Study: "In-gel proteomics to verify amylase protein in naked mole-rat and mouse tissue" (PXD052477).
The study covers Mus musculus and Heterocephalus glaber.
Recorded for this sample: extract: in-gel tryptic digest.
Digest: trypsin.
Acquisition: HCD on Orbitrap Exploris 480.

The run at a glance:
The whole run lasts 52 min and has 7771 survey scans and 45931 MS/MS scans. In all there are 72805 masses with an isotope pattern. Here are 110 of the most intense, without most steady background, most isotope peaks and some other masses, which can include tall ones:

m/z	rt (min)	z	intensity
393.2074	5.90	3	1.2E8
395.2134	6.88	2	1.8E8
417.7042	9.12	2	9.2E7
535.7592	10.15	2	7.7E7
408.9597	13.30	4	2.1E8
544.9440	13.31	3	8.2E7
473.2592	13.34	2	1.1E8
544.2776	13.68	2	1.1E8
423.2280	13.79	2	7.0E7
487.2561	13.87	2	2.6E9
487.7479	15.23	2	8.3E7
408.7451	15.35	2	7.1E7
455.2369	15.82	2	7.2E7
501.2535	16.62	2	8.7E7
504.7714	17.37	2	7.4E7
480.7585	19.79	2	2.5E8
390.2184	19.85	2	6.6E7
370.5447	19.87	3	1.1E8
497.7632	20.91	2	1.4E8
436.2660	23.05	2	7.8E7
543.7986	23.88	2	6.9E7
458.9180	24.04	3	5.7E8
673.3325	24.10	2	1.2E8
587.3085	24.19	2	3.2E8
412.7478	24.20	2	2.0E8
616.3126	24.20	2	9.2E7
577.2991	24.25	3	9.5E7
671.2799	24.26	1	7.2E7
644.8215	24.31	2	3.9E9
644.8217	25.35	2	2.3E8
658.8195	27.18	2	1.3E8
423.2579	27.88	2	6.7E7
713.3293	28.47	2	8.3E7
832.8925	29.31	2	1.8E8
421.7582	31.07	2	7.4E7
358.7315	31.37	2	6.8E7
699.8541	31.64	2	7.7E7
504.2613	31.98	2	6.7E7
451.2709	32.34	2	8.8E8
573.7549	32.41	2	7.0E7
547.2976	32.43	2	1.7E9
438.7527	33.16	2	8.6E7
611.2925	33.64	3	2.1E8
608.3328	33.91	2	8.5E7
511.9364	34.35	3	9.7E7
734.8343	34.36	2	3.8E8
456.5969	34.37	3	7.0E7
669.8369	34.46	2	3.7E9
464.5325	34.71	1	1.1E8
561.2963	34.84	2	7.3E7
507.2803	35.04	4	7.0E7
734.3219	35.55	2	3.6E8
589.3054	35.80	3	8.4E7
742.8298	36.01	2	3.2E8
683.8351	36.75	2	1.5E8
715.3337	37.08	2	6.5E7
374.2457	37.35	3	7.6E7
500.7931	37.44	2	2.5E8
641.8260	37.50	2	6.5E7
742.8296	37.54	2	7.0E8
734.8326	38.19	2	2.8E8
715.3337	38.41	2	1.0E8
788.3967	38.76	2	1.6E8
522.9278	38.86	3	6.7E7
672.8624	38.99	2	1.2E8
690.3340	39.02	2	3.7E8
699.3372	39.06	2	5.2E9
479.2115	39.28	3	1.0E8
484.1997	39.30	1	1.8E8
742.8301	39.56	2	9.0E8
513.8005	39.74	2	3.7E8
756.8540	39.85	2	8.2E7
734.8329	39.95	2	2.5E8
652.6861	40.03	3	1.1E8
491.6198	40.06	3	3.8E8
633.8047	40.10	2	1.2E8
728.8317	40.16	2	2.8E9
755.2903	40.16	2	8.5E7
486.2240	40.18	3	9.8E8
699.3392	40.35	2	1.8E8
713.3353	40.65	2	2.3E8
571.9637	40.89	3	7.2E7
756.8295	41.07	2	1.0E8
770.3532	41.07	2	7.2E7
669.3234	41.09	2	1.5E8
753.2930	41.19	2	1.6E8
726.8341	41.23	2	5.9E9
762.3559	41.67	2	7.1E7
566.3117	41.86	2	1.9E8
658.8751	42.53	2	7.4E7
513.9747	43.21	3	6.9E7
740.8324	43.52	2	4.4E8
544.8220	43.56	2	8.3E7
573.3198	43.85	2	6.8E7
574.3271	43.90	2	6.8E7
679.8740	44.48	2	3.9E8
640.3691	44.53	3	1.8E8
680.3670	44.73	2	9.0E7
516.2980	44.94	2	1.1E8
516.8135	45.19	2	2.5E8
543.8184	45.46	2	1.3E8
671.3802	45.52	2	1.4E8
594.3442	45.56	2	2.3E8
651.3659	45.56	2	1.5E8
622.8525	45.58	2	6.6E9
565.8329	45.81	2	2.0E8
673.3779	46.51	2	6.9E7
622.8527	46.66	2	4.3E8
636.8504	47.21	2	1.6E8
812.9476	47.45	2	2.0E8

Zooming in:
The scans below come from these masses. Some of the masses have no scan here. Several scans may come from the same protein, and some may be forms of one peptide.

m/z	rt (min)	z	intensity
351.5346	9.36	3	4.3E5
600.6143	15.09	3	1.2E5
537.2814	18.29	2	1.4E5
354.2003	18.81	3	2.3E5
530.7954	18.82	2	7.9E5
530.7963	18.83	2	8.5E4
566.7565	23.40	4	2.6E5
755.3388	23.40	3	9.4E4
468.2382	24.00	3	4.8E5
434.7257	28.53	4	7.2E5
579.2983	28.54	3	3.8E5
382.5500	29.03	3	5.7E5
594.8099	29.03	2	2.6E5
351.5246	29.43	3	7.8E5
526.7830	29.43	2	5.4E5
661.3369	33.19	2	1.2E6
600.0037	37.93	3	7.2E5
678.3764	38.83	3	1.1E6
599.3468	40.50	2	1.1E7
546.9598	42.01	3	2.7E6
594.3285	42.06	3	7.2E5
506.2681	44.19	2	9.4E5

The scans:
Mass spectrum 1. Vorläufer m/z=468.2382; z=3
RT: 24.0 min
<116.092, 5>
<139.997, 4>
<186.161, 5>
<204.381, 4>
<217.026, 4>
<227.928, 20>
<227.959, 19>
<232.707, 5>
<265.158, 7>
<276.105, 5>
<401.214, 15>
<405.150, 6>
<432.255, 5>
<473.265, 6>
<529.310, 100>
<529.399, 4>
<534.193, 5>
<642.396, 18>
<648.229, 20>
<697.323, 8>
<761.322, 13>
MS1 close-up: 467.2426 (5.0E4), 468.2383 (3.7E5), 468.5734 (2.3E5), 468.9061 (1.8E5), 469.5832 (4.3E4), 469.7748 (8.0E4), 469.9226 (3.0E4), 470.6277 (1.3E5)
Putative peptide: M[+15.9949]QEENIIPREK (confidence 99%)
Protein: Leucine-rich PPR motif-containing protein, mitochondrial (LRPPRC, A0A0P6J7E1, Heterocephalus glaber)
Interpreted peaks: 529.310 is y4; 648.229 is b5; 642.396 is y5; 761.322 is b6; 697.323 is b6-CH4SO; 265.158 is y4²⁺; 405.150 is b3; 534.193 is b4; 276.105 is b2; 432.255 is y3

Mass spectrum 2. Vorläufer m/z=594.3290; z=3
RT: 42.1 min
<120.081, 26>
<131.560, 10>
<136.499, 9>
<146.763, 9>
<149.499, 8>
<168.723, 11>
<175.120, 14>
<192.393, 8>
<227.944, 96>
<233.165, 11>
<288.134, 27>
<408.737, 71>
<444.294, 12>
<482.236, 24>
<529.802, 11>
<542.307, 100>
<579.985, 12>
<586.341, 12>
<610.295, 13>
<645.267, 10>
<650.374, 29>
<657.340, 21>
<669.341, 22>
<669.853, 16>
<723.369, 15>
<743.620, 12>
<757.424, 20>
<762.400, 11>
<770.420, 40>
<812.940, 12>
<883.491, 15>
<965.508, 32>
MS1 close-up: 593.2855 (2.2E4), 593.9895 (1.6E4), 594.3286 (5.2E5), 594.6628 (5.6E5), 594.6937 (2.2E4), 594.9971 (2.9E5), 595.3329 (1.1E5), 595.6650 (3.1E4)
Putative peptide: [-17.0265]-QRVDQILETRDVIGR (confidence 99%)
Protein: Integrin alpha-7 (GW7_15787, G5BBA8, Heterocephalus glaber)
Interpreted peaks: 408.737 is y7²⁺; 965.508 is b8; 650.374 is y11²⁺; 482.236 is b4; 669.341 is b11²⁺; 757.424 is y13²⁺; 723.369 is b6; 175.120 is y1; 610.295 is b5; 444.294 is y4; 586.341 is y10²⁺; 529.802 is y9²⁺

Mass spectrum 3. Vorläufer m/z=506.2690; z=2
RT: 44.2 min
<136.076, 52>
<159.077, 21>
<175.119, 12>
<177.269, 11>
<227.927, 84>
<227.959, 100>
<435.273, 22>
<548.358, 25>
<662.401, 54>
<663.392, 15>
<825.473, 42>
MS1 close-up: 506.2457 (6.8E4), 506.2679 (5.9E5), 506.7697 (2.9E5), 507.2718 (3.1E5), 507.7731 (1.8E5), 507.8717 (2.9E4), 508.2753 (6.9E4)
Putative peptide: DAYNIFLR (confidence 99%)
Protein: Leucine-rich PPR motif-containing protein, mitochondrial (LRPPRC, A0A0P6J7E1, Heterocephalus glaber)
Interpreted peaks: 662.401 is y5; 136.076 is imm. Y; 825.473 is y6; 548.358 is y4; 435.273 is y3; 159.077 is a2; 175.119 is y1

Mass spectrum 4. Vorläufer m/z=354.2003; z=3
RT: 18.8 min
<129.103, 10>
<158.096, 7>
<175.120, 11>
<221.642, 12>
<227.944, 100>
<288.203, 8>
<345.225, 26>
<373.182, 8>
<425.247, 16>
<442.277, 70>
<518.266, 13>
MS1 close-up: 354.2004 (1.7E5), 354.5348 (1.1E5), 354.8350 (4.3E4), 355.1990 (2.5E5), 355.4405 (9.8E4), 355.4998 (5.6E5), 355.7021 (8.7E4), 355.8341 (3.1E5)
Putative peptide: KIM[+15.9949]ETPGIR (confidence 99%)
Protein: Leucine-rich PPR motif-containing protein, mitochondrial (LRPPRC, A0A0P6J7E1, Heterocephalus glaber)
Interpreted peaks: 442.277 is y4; 345.225 is y3; 425.247 is y4-NH3; 518.266 is b4; 221.642 is y4²⁺; 175.120 is y1; 288.203 is y2

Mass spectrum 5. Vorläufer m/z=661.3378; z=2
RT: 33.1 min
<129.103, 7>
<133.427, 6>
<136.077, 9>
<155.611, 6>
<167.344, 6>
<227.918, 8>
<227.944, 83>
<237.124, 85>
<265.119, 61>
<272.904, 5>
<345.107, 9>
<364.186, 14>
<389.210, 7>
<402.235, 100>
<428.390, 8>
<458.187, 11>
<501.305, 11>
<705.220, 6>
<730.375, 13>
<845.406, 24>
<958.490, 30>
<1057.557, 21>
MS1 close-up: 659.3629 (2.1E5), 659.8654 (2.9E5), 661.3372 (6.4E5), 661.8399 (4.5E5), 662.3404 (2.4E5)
Putative peptide: TYVLDNDVPSAK (confidence 99%)
Protein: Leucine-rich PPR motif-containing protein, mitochondrial (LRPPRC, A0A0P6J7E1, Heterocephalus glaber)
Interpreted peaks: 402.235 is y4; 237.124 is a2; 265.119 is b2; 958.490 is y9; 845.406 is y8; 1057.557 is y10; 364.186 is b3; 730.375 is y7; 458.187 is int(LDND); 501.305 is y5; 136.077 is imm. Y; 345.107 is int(DND); 129.103 is y1-H2O

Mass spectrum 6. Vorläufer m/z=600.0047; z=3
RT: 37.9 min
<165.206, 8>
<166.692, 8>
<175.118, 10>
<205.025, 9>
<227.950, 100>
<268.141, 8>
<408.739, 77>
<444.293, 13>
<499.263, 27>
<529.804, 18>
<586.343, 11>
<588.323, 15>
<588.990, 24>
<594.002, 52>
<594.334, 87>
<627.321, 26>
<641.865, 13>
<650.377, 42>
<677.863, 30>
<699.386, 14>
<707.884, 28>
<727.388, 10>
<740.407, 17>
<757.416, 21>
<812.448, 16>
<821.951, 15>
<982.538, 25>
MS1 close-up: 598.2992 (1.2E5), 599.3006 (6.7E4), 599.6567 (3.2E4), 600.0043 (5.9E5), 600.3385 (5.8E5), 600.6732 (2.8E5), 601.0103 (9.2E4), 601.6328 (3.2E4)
Relative to scan 2, this peptide measures about 17.03 Da heavier. Shared peaks include that scan's y1, y4, y7²⁺, y9²⁺, y10²⁺, y11²⁺ and y13²⁺. Shifted by that mass, divided by the ion's charge: scan 2's b4 to 499.263, b5 to 627.321, b6 to 740.407, b8 to 982.538, b11²⁺ to 677.863.
Putative peptide: QRVDQILETRDVIGR (confidence 99%)
Protein: Integrin alpha-7 (GW7_15787, G5BBA8, Heterocephalus glaber)
Interpreted peaks: 594.334 is prec-NH3³⁺; 408.739 is y7²⁺; 594.002 is prec-H2O³⁺; 650.377 is y11²⁺; 677.863 is b11²⁺; 707.884 is y12²⁺; 499.263 is b4; 627.321 is b5; 982.538 is b8; 757.416 is y13²⁺; 529.804 is y9²⁺; 740.407 is b6; 812.448 is b14²⁺; 699.386 is y12-NH3²⁺; 444.293 is y4; 641.865 is y11-NH3²⁺; 586.343 is y10²⁺; 727.388 is b12²⁺; 175.118 is y1; 268.141 is b2-NH3

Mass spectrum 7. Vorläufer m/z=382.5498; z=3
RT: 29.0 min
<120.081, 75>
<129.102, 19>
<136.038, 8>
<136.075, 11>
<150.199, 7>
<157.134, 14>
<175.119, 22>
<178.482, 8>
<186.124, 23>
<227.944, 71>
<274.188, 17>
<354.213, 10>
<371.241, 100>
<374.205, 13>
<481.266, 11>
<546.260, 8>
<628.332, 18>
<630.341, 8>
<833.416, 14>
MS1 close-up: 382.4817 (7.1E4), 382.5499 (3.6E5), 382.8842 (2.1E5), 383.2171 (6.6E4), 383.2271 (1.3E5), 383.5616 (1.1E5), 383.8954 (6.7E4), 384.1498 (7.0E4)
Putative peptide: ALKEEGFPVR (confidence 99%)
Protein: Leucine-rich PPR motif-containing protein, mitochondrial (LRPPRC, A0A0P6J7E1, Heterocephalus glaber)
Interpreted peaks: 371.241 is y3; 120.081 is imm. F; 186.124 is y3²⁺; 175.119 is y1; 628.332 is b6; 274.188 is y2; 157.134 is a2; 833.416 is y7; 354.213 is y3-NH3

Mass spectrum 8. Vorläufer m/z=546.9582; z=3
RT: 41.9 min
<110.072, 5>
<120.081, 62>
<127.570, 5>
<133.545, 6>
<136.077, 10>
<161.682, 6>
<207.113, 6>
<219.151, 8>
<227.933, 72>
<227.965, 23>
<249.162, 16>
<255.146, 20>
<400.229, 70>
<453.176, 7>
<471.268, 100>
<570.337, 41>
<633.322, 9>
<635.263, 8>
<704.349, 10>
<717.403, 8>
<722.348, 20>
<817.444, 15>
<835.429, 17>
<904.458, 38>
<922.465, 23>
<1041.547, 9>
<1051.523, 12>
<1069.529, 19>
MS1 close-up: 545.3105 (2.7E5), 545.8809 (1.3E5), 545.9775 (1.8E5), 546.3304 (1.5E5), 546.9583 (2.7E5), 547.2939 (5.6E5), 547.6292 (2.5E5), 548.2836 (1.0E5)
Putative peptide: GLVHADELSFVAGAPR (confidence 90%)
Protein: Integrin alpha-7 (GW7_15787, G5BBA8, Heterocephalus glaber)
Interpreted peaks: 471.268 is y5; 400.229 is y4; 120.081 is imm. F; 570.337 is y6; 904.458 is b9-H2O; 922.465 is b9; 255.146 is y2-NH3; 722.348 is b7; 1069.529 is b10; 835.429 is b8; 1051.523 is b10-H2O; 717.403 is y7; 453.176 is int(HADE); 110.072 is imm. H

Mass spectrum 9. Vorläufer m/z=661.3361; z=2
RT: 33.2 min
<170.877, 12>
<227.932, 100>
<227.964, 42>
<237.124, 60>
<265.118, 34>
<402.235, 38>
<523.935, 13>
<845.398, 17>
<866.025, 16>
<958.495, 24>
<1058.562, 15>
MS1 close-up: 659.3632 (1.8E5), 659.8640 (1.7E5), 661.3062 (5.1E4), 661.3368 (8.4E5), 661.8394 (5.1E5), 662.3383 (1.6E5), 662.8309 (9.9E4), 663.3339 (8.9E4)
The same precursor as scan 5 and at about the same time. Recurring here: scan 5's b2, y4, y8 and y9.
Putative peptide: TYVLDNDVPSAK (confidence 90%)
Protein: Leucine-rich PPR motif-containing protein, mitochondrial (LRPPRC, A0A0P6J7E1, Heterocephalus glaber)
Interpreted peaks: 237.124 is a2; 402.235 is y4; 265.118 is b2; 958.495 is y9; 845.398 is y8

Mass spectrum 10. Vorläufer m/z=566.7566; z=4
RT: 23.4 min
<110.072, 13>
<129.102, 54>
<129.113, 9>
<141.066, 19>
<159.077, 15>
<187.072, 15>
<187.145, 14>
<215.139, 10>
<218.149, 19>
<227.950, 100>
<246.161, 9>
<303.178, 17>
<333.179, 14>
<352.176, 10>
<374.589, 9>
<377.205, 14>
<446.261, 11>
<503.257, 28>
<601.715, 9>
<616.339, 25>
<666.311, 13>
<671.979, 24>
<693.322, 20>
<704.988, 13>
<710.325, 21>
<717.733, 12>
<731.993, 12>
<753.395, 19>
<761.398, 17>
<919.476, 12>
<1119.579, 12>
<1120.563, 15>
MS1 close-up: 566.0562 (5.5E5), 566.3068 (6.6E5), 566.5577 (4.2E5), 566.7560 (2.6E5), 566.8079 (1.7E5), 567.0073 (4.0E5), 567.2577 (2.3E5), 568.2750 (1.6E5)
Putative peptide: ADSYDRGDLENQM[+15.9949]HIAEQR (confidence 90%)
Protein: E3 ubiquitin-protein ligase ARIH2 (Arih2, G5BZU6, Heterocephalus glaber)
Interpreted peaks: 503.257 is y4; 616.339 is y5; 693.322 is y17³⁺; 753.395 is y6; 303.178 is y2; 187.072 is b2; 159.077 is a2; 377.205 is y6²⁺; 110.072 is imm. H; 129.113 is imm. R

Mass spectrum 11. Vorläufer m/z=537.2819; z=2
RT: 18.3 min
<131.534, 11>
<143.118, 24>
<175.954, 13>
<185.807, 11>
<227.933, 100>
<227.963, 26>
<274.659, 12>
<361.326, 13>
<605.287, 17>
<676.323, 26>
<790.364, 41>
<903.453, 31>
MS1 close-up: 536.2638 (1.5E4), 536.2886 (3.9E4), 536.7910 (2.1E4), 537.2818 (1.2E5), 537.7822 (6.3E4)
Putative peptide: AVLNAC[+71.0371]QQR (confidence 70%)
Protein: Leucine-rich PPR motif-containing protein, mitochondrial (LRPPRC, A0A0P6J7E1, Heterocephalus glaber), if the peptide is right
Interpreted peaks: 790.364 is y6; 903.453 is y7; 676.323 is y5; 143.118 is a2; 605.287 is y4

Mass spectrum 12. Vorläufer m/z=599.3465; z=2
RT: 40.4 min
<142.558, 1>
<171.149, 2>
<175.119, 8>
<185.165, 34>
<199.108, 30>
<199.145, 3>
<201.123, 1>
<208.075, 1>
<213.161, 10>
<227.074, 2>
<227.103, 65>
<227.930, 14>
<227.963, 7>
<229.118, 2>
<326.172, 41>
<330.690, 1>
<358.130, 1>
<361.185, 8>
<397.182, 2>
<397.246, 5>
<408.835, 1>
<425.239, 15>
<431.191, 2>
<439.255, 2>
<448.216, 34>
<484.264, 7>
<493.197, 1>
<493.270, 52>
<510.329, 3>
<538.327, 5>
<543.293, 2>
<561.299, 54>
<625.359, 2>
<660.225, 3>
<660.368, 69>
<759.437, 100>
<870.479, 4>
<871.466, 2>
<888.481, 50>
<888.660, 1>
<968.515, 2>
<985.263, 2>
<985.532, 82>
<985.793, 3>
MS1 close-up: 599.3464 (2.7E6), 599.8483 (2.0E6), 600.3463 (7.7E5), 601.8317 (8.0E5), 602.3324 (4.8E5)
Putative peptide: LVPEVVLSGER (confidence 99%)
Protein: Integrin alpha-7 (GW7_15787, G5BBA8, Heterocephalus glaber)
Interpreted peaks: 759.437 is y7; 985.532 is y9; 660.368 is y6; 227.103 is int(PE); 561.299 is y5; 493.270 is y9²⁺; 888.481 is y8; 326.172 is int(VPE); 448.216 is y4; 185.165 is a2; 199.108 is int(PE-CO); 425.239 is int(VPEV); 213.161 is b2; 361.185 is y3; 175.119 is y1; 484.264 is y9-H2O²⁺; 538.327 is b5; 510.329 is a5; 199.145 is int(VV); 229.118 is int(EV); 439.255 is b4; 431.191 is y4-NH3; 968.515 is y9-NH3; 543.293 is y5-H2O; 625.359 is int(PEVVLS); 171.149 is int(VV-CO); 201.123 is int(LS); 330.690 is y6²⁺

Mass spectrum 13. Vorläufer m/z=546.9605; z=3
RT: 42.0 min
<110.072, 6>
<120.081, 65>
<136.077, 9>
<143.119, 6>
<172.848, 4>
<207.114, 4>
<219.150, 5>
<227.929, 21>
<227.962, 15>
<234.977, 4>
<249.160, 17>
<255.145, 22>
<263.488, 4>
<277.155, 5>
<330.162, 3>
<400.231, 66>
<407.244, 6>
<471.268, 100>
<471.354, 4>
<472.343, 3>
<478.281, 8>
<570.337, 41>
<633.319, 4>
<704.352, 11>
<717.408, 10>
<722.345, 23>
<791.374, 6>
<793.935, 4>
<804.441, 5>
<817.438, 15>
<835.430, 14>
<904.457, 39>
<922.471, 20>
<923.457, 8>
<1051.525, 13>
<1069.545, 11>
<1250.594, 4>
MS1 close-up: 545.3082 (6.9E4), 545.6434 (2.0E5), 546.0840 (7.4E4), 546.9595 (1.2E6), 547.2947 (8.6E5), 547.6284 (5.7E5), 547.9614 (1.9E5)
The same precursor as scan 8 and at about the same time. Recurring here: that scan's b7, b8, b9, b10, y4, y5, y6 and y7.
Putative peptide: GLVHADELSFVAGAPR (confidence 99%)
Protein: Integrin alpha-7 (GW7_15787, G5BBA8, Heterocephalus glaber)
Interpreted peaks: 471.268 is y5; 400.231 is y4; 120.081 is imm. F; 570.337 is y6; 904.457 is b9-H2O; 722.345 is b7; 255.145 is y2-NH3; 922.471 is b9; 835.430 is b8; 1051.525 is b10-H2O; 1069.545 is b10; 717.408 is y7; 478.281 is b5; 407.244 is b4; 143.119 is a2; 110.072 is imm. H; 804.441 is y8; 277.155 is y6-NH3²⁺

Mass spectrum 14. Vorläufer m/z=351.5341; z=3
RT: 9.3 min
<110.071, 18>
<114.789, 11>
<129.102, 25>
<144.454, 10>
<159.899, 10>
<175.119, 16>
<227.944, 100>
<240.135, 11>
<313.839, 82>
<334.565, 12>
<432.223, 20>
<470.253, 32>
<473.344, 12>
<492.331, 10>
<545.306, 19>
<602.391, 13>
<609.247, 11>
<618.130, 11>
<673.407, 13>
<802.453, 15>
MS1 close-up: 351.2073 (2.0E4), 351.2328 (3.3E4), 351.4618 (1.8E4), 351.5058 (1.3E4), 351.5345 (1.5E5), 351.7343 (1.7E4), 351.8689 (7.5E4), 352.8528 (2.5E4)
Putative peptide: IHEKIQER (confidence 99%)
Protein: E3 ubiquitin-protein ligase ARIH2 (Arih2, G5BZU6, Heterocephalus glaber)
Interpreted peaks: 313.839 is y7³⁺; 470.253 is y7²⁺; 432.223 is y3; 545.306 is y4; 110.071 is imm. H; 175.119 is y1; 802.453 is y6; 673.407 is y5

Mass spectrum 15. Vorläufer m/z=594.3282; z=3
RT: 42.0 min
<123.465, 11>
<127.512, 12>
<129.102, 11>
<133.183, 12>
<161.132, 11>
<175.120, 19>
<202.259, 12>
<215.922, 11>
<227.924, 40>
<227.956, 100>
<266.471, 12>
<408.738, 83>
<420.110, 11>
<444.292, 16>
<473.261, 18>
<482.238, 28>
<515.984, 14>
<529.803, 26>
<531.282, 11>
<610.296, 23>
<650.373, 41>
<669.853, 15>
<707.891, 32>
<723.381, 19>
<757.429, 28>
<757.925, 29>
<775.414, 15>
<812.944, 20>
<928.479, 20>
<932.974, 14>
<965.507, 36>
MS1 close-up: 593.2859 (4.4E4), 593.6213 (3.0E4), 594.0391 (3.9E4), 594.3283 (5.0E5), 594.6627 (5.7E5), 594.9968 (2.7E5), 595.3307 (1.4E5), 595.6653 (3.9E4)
The same precursor as scan 2 and at about the same time. Shared peaks include scan 2's b6, b8, y1, y4, y7²⁺, y9²⁺, y11²⁺ and y13²⁺.
Putative peptide: [-17.0265]-QRVDQILETRDVIGR (confidence 99%)
Protein: Integrin alpha-7 (GW7_15787, G5BBA8, Heterocephalus glaber)
Interpreted peaks: 408.738 is y7²⁺; 650.373 is y11²⁺; 965.507 is b8; 707.891 is y12²⁺; 757.925 is y13²⁺ 13C; 757.429 is y13²⁺; 482.238 is b4; 529.803 is y9²⁺; 610.296 is b5; 928.479 is y8-NH3; 175.120 is y1; 723.381 is b6; 473.261 is y8²⁺; 444.292 is y4; 775.414 is b13²⁺

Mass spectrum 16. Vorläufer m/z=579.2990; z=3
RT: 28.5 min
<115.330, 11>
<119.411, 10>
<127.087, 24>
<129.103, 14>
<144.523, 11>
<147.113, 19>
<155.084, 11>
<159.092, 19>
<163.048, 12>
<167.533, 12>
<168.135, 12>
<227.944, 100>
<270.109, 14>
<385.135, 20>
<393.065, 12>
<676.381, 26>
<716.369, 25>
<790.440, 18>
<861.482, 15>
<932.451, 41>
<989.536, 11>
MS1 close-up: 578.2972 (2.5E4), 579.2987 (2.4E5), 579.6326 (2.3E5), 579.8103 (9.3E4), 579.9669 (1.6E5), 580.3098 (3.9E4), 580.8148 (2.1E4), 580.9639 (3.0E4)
Putative peptide: GPDDPKHQASGTVWLK (confidence 90%)
Protein: Integrin alpha-7 (GW7_15787, G5BBA8, Heterocephalus glaber)
Interpreted peaks: 676.381 is y12²⁺; 127.087 is a2; 385.135 is b4; 147.113 is y1; 159.092 is imm. W; 790.440 is y7; 861.482 is y8; 129.103 is y1-H2O; 270.109 is b3; 989.536 is y9; 155.084 is b2

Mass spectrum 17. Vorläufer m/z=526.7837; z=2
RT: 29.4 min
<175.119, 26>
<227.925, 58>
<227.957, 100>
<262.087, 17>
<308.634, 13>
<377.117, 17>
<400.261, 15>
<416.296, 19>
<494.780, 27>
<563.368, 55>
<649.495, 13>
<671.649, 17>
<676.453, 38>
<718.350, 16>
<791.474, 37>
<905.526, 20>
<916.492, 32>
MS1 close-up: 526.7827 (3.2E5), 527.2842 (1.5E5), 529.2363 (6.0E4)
Putative peptide: M[+15.9949]NDLFLKR (confidence 99%)
Protein: Leucine-rich PPR motif-containing protein, mitochondrial (LRPPRC, A0A0P6J7E1, Heterocephalus glaber)
Interpreted peaks: 563.368 is y4; 676.453 is y5; 791.474 is y6; 175.119 is y1; 905.526 is y7; 416.296 is y3; 262.087 is b2; 377.117 is b3

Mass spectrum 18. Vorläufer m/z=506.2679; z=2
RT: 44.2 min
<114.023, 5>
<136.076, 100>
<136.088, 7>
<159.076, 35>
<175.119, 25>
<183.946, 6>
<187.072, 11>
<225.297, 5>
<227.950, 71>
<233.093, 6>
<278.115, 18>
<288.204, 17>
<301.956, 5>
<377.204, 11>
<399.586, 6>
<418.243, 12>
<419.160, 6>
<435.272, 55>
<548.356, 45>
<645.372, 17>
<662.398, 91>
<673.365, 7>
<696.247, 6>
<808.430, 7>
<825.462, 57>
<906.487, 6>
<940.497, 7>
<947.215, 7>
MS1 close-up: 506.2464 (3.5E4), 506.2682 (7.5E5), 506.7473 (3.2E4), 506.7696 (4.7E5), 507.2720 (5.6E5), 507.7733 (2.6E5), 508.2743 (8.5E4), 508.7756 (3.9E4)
The same precursor as scan 3 and at about the same time. Recurring here: scan 3's y1, y3, y4, y5 and y6.
Putative peptide: DAYNIFLR (confidence 99%)
Protein: Leucine-rich PPR motif-containing protein, mitochondrial (LRPPRC, A0A0P6J7E1, Heterocephalus glaber)
Interpreted peaks: 136.076 is imm. Y; 662.398 is y5; 825.462 is y6; 435.272 is y3; 548.356 is y4; 159.076 is a2; 175.119 is y1; 278.115 is int(YN); 645.372 is y5-NH3; 288.204 is y2; 418.243 is y3-NH3; 187.072 is b2; 808.430 is y6-NH3

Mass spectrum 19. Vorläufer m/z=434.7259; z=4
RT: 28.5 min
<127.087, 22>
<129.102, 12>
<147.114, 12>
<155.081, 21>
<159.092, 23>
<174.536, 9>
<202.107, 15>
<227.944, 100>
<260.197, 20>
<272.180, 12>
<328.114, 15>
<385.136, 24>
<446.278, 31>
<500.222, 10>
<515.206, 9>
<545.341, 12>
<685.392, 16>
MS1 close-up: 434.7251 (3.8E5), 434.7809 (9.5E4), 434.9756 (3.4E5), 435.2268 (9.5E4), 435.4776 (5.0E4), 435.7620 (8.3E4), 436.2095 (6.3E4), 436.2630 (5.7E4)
The same neutral mass as scan 16, at another charge and at about the same time. Shared peaks include that scan's b2, b4 and y1.
Putative peptide: GPDDPKHQASGTVWLK (confidence 90%)
Protein: Integrin alpha-7 (GW7_15787, G5BBA8, Heterocephalus glaber)
Interpreted peaks: 446.278 is y3; 385.136 is b4; 159.092 is imm. W; 127.087 is a2; 155.081 is b2; 260.197 is y2; 328.114 is int(PDD); 147.114 is y1; 545.341 is y4; 129.102 is y1-H2O

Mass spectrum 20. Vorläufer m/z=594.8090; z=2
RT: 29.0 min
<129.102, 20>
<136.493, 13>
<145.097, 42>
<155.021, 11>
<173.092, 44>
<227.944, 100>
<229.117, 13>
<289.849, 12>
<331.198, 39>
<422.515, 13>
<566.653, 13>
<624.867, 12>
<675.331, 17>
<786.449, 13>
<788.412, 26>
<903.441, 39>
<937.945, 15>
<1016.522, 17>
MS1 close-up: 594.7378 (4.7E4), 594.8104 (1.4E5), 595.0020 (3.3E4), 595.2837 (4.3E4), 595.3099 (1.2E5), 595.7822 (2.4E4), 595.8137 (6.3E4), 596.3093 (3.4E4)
Putative peptide: TALDLDQTPSK (confidence 99%)
Protein: Leucine-rich PPR motif-containing protein, mitochondrial (LRPPRC, A0A0P6J7E1, Heterocephalus glaber)
Interpreted peaks: 173.092 is b2; 145.097 is a2; 331.198 is y3; 903.441 is y8; 788.412 is y7; 129.102 is y1-H2O; 1016.522 is y9; 675.331 is y6; 229.117 is int(LD)

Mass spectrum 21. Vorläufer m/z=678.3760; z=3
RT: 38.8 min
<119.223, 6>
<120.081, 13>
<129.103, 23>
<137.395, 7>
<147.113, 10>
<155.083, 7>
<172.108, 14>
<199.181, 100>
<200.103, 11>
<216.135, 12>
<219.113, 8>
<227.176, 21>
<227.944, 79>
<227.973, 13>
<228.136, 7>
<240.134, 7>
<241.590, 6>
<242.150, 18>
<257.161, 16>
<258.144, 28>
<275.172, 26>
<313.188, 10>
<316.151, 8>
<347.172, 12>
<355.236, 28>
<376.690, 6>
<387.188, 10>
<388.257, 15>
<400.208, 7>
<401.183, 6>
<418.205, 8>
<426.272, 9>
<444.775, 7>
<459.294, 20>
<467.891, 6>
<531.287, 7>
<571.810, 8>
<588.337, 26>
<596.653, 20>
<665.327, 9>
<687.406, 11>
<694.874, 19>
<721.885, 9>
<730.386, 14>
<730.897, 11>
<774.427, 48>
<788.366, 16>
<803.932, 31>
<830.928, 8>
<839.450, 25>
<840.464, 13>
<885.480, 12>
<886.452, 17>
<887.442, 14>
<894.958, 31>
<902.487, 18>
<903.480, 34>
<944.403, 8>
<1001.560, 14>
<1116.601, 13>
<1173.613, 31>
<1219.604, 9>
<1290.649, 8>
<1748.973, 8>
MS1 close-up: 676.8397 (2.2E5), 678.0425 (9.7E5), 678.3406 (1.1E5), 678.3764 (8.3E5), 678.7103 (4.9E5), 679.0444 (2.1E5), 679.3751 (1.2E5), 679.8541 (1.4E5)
Putative peptide: LIQAFASKGDVQSVEAIQK isolated at M+1 (confidence 99%)
Protein: Leucine-rich PPR motif-containing protein, mitochondrial (LRPPRC, A0A0P6J7E1, Heterocephalus glaber)
Interpreted peaks: 199.181 is a2; 903.480 is y17²⁺; 894.958 is y17-NH3²⁺; 1173.613 is y11; 803.932 is y15²⁺; 355.236 is b3; 258.144 is y2-NH3; 588.337 is y5; 275.172 is y2; 839.450 is y16²⁺; 129.103 is y1-H2O; 227.176 is b2; 459.294 is y4; 694.874 is y13²⁺; 242.150 is int(IQ); 902.487 is y8; 257.161 is y2-H2O; 388.257 is y3; 172.108 is int(QA-CO); 1001.560 is y9; 730.386 is y14²⁺; 120.081 is imm. F; 1116.601 is y10; 347.172 is int(QAF); 216.135 is int(SK); 885.480 is y8-NH3; 200.103 is int(QA); 687.406 is y6; 313.188 is int(IQA); 387.188 is int(SVEA); 147.113 is y1; 426.272 is b4; 721.885 is y14-NH3²⁺; 830.928 is y16-NH3²⁺; 219.113 is int(AF); 316.151 is int(SVE); 228.136 is int(VQ)

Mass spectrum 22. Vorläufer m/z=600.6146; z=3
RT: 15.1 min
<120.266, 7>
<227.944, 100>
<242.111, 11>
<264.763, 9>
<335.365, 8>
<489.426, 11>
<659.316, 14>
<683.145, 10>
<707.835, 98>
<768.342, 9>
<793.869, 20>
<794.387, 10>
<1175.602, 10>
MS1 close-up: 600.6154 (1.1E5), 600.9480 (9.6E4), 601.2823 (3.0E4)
Putative peptide: GGVGDPGAGEEQRESQAR (confidence 60%)
Protein: Sestrin-2 isoform X1 (Sesn2, A0AAX6TAF3, Heterocephalus glaber), if the peptide is right
Interpreted peaks: 707.835 is y13²⁺; 793.869 is y15²⁺; 659.316 is y12²⁺

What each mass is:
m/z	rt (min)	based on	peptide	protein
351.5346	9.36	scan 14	IHEKIQER	Arih2
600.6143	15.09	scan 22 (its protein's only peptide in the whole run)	GGVGDPGAGEEQRESQAR (uncertain)	Sesn2, if the peptide is right (rests on one peptide)
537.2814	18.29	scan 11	AVLNAC[+71.0371]QQR (uncertain)	LRPPRC, if the peptide is right
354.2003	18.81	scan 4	KIM[+15.9949]ETPGIR	LRPPRC
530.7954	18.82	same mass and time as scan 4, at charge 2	KIM[+15.9949]ETPGIR	LRPPRC
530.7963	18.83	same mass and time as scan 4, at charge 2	KIM[+15.9949]ETPGIR	LRPPRC
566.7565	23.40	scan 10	ADSYDRGDLENQM[+15.9949]HIAEQR	Arih2
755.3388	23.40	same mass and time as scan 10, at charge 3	ADSYDRGDLENQM[+15.9949]HIAEQR	Arih2
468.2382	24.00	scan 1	M[+15.9949]QEENIIPREK	LRPPRC
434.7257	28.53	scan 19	GPDDPKHQASGTVWLK	Integrin alpha-7 (G5BBA8)
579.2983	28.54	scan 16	GPDDPKHQASGTVWLK	Integrin alpha-7 (G5BBA8)
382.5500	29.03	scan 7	ALKEEGFPVR	LRPPRC
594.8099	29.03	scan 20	TALDLDQTPSK	LRPPRC
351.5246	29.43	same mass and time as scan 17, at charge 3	M[+15.9949]NDLFLKR	LRPPRC
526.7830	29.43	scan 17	M[+15.9949]NDLFLKR	LRPPRC
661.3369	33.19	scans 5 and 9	TYVLDNDVPSAK	LRPPRC
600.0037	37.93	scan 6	QRVDQILETRDVIGR	Integrin alpha-7 (G5BBA8)
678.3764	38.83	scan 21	LIQAFASKGDVQSVEAIQK isolated at M+1	LRPPRC
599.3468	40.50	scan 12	LVPEVVLSGER	Integrin alpha-7 (G5BBA8)
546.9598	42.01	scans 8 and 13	GLVHADELSFVAGAPR	Integrin alpha-7 (G5BBA8)
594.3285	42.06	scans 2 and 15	[-17.0265]-QRVDQILETRDVIGR	Integrin alpha-7 (G5BBA8)
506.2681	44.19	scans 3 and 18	DAYNIFLR	LRPPRC

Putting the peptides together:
- Scans 1, 3, 4, 5, 7, 9, 17, 18, 20 and 21: 8 peptides of Leucine-rich PPR motif-containing protein, mitochondrial (LRPPRC, A0A0P6J7E1, Heterocephalus glaber). These scans cover residues 435-444, 911-919, 983-993, 1051-1058, 1130-1140, 1146-1164, 1327-1338 and 1351-1358 of its 1394 residues. Scan 11 may belong here too.
- Scans 2, 6, 8, 12, 13, 15, 16 and 19: 4 peptides of Integrin alpha-7 (GW7_15787, G5BBA8, Heterocephalus glaber). These scans cover residues 148-162, 316-331, 349-359 and 593-608 of its 1181 residues.
- Scans 10 and 14: 2 peptides of E3 ubiquitin-protein ligase ARIH2 (Arih2, G5BZU6, Heterocephalus glaber). These scans cover residues 388-395 and 463-481 of its 492 residues.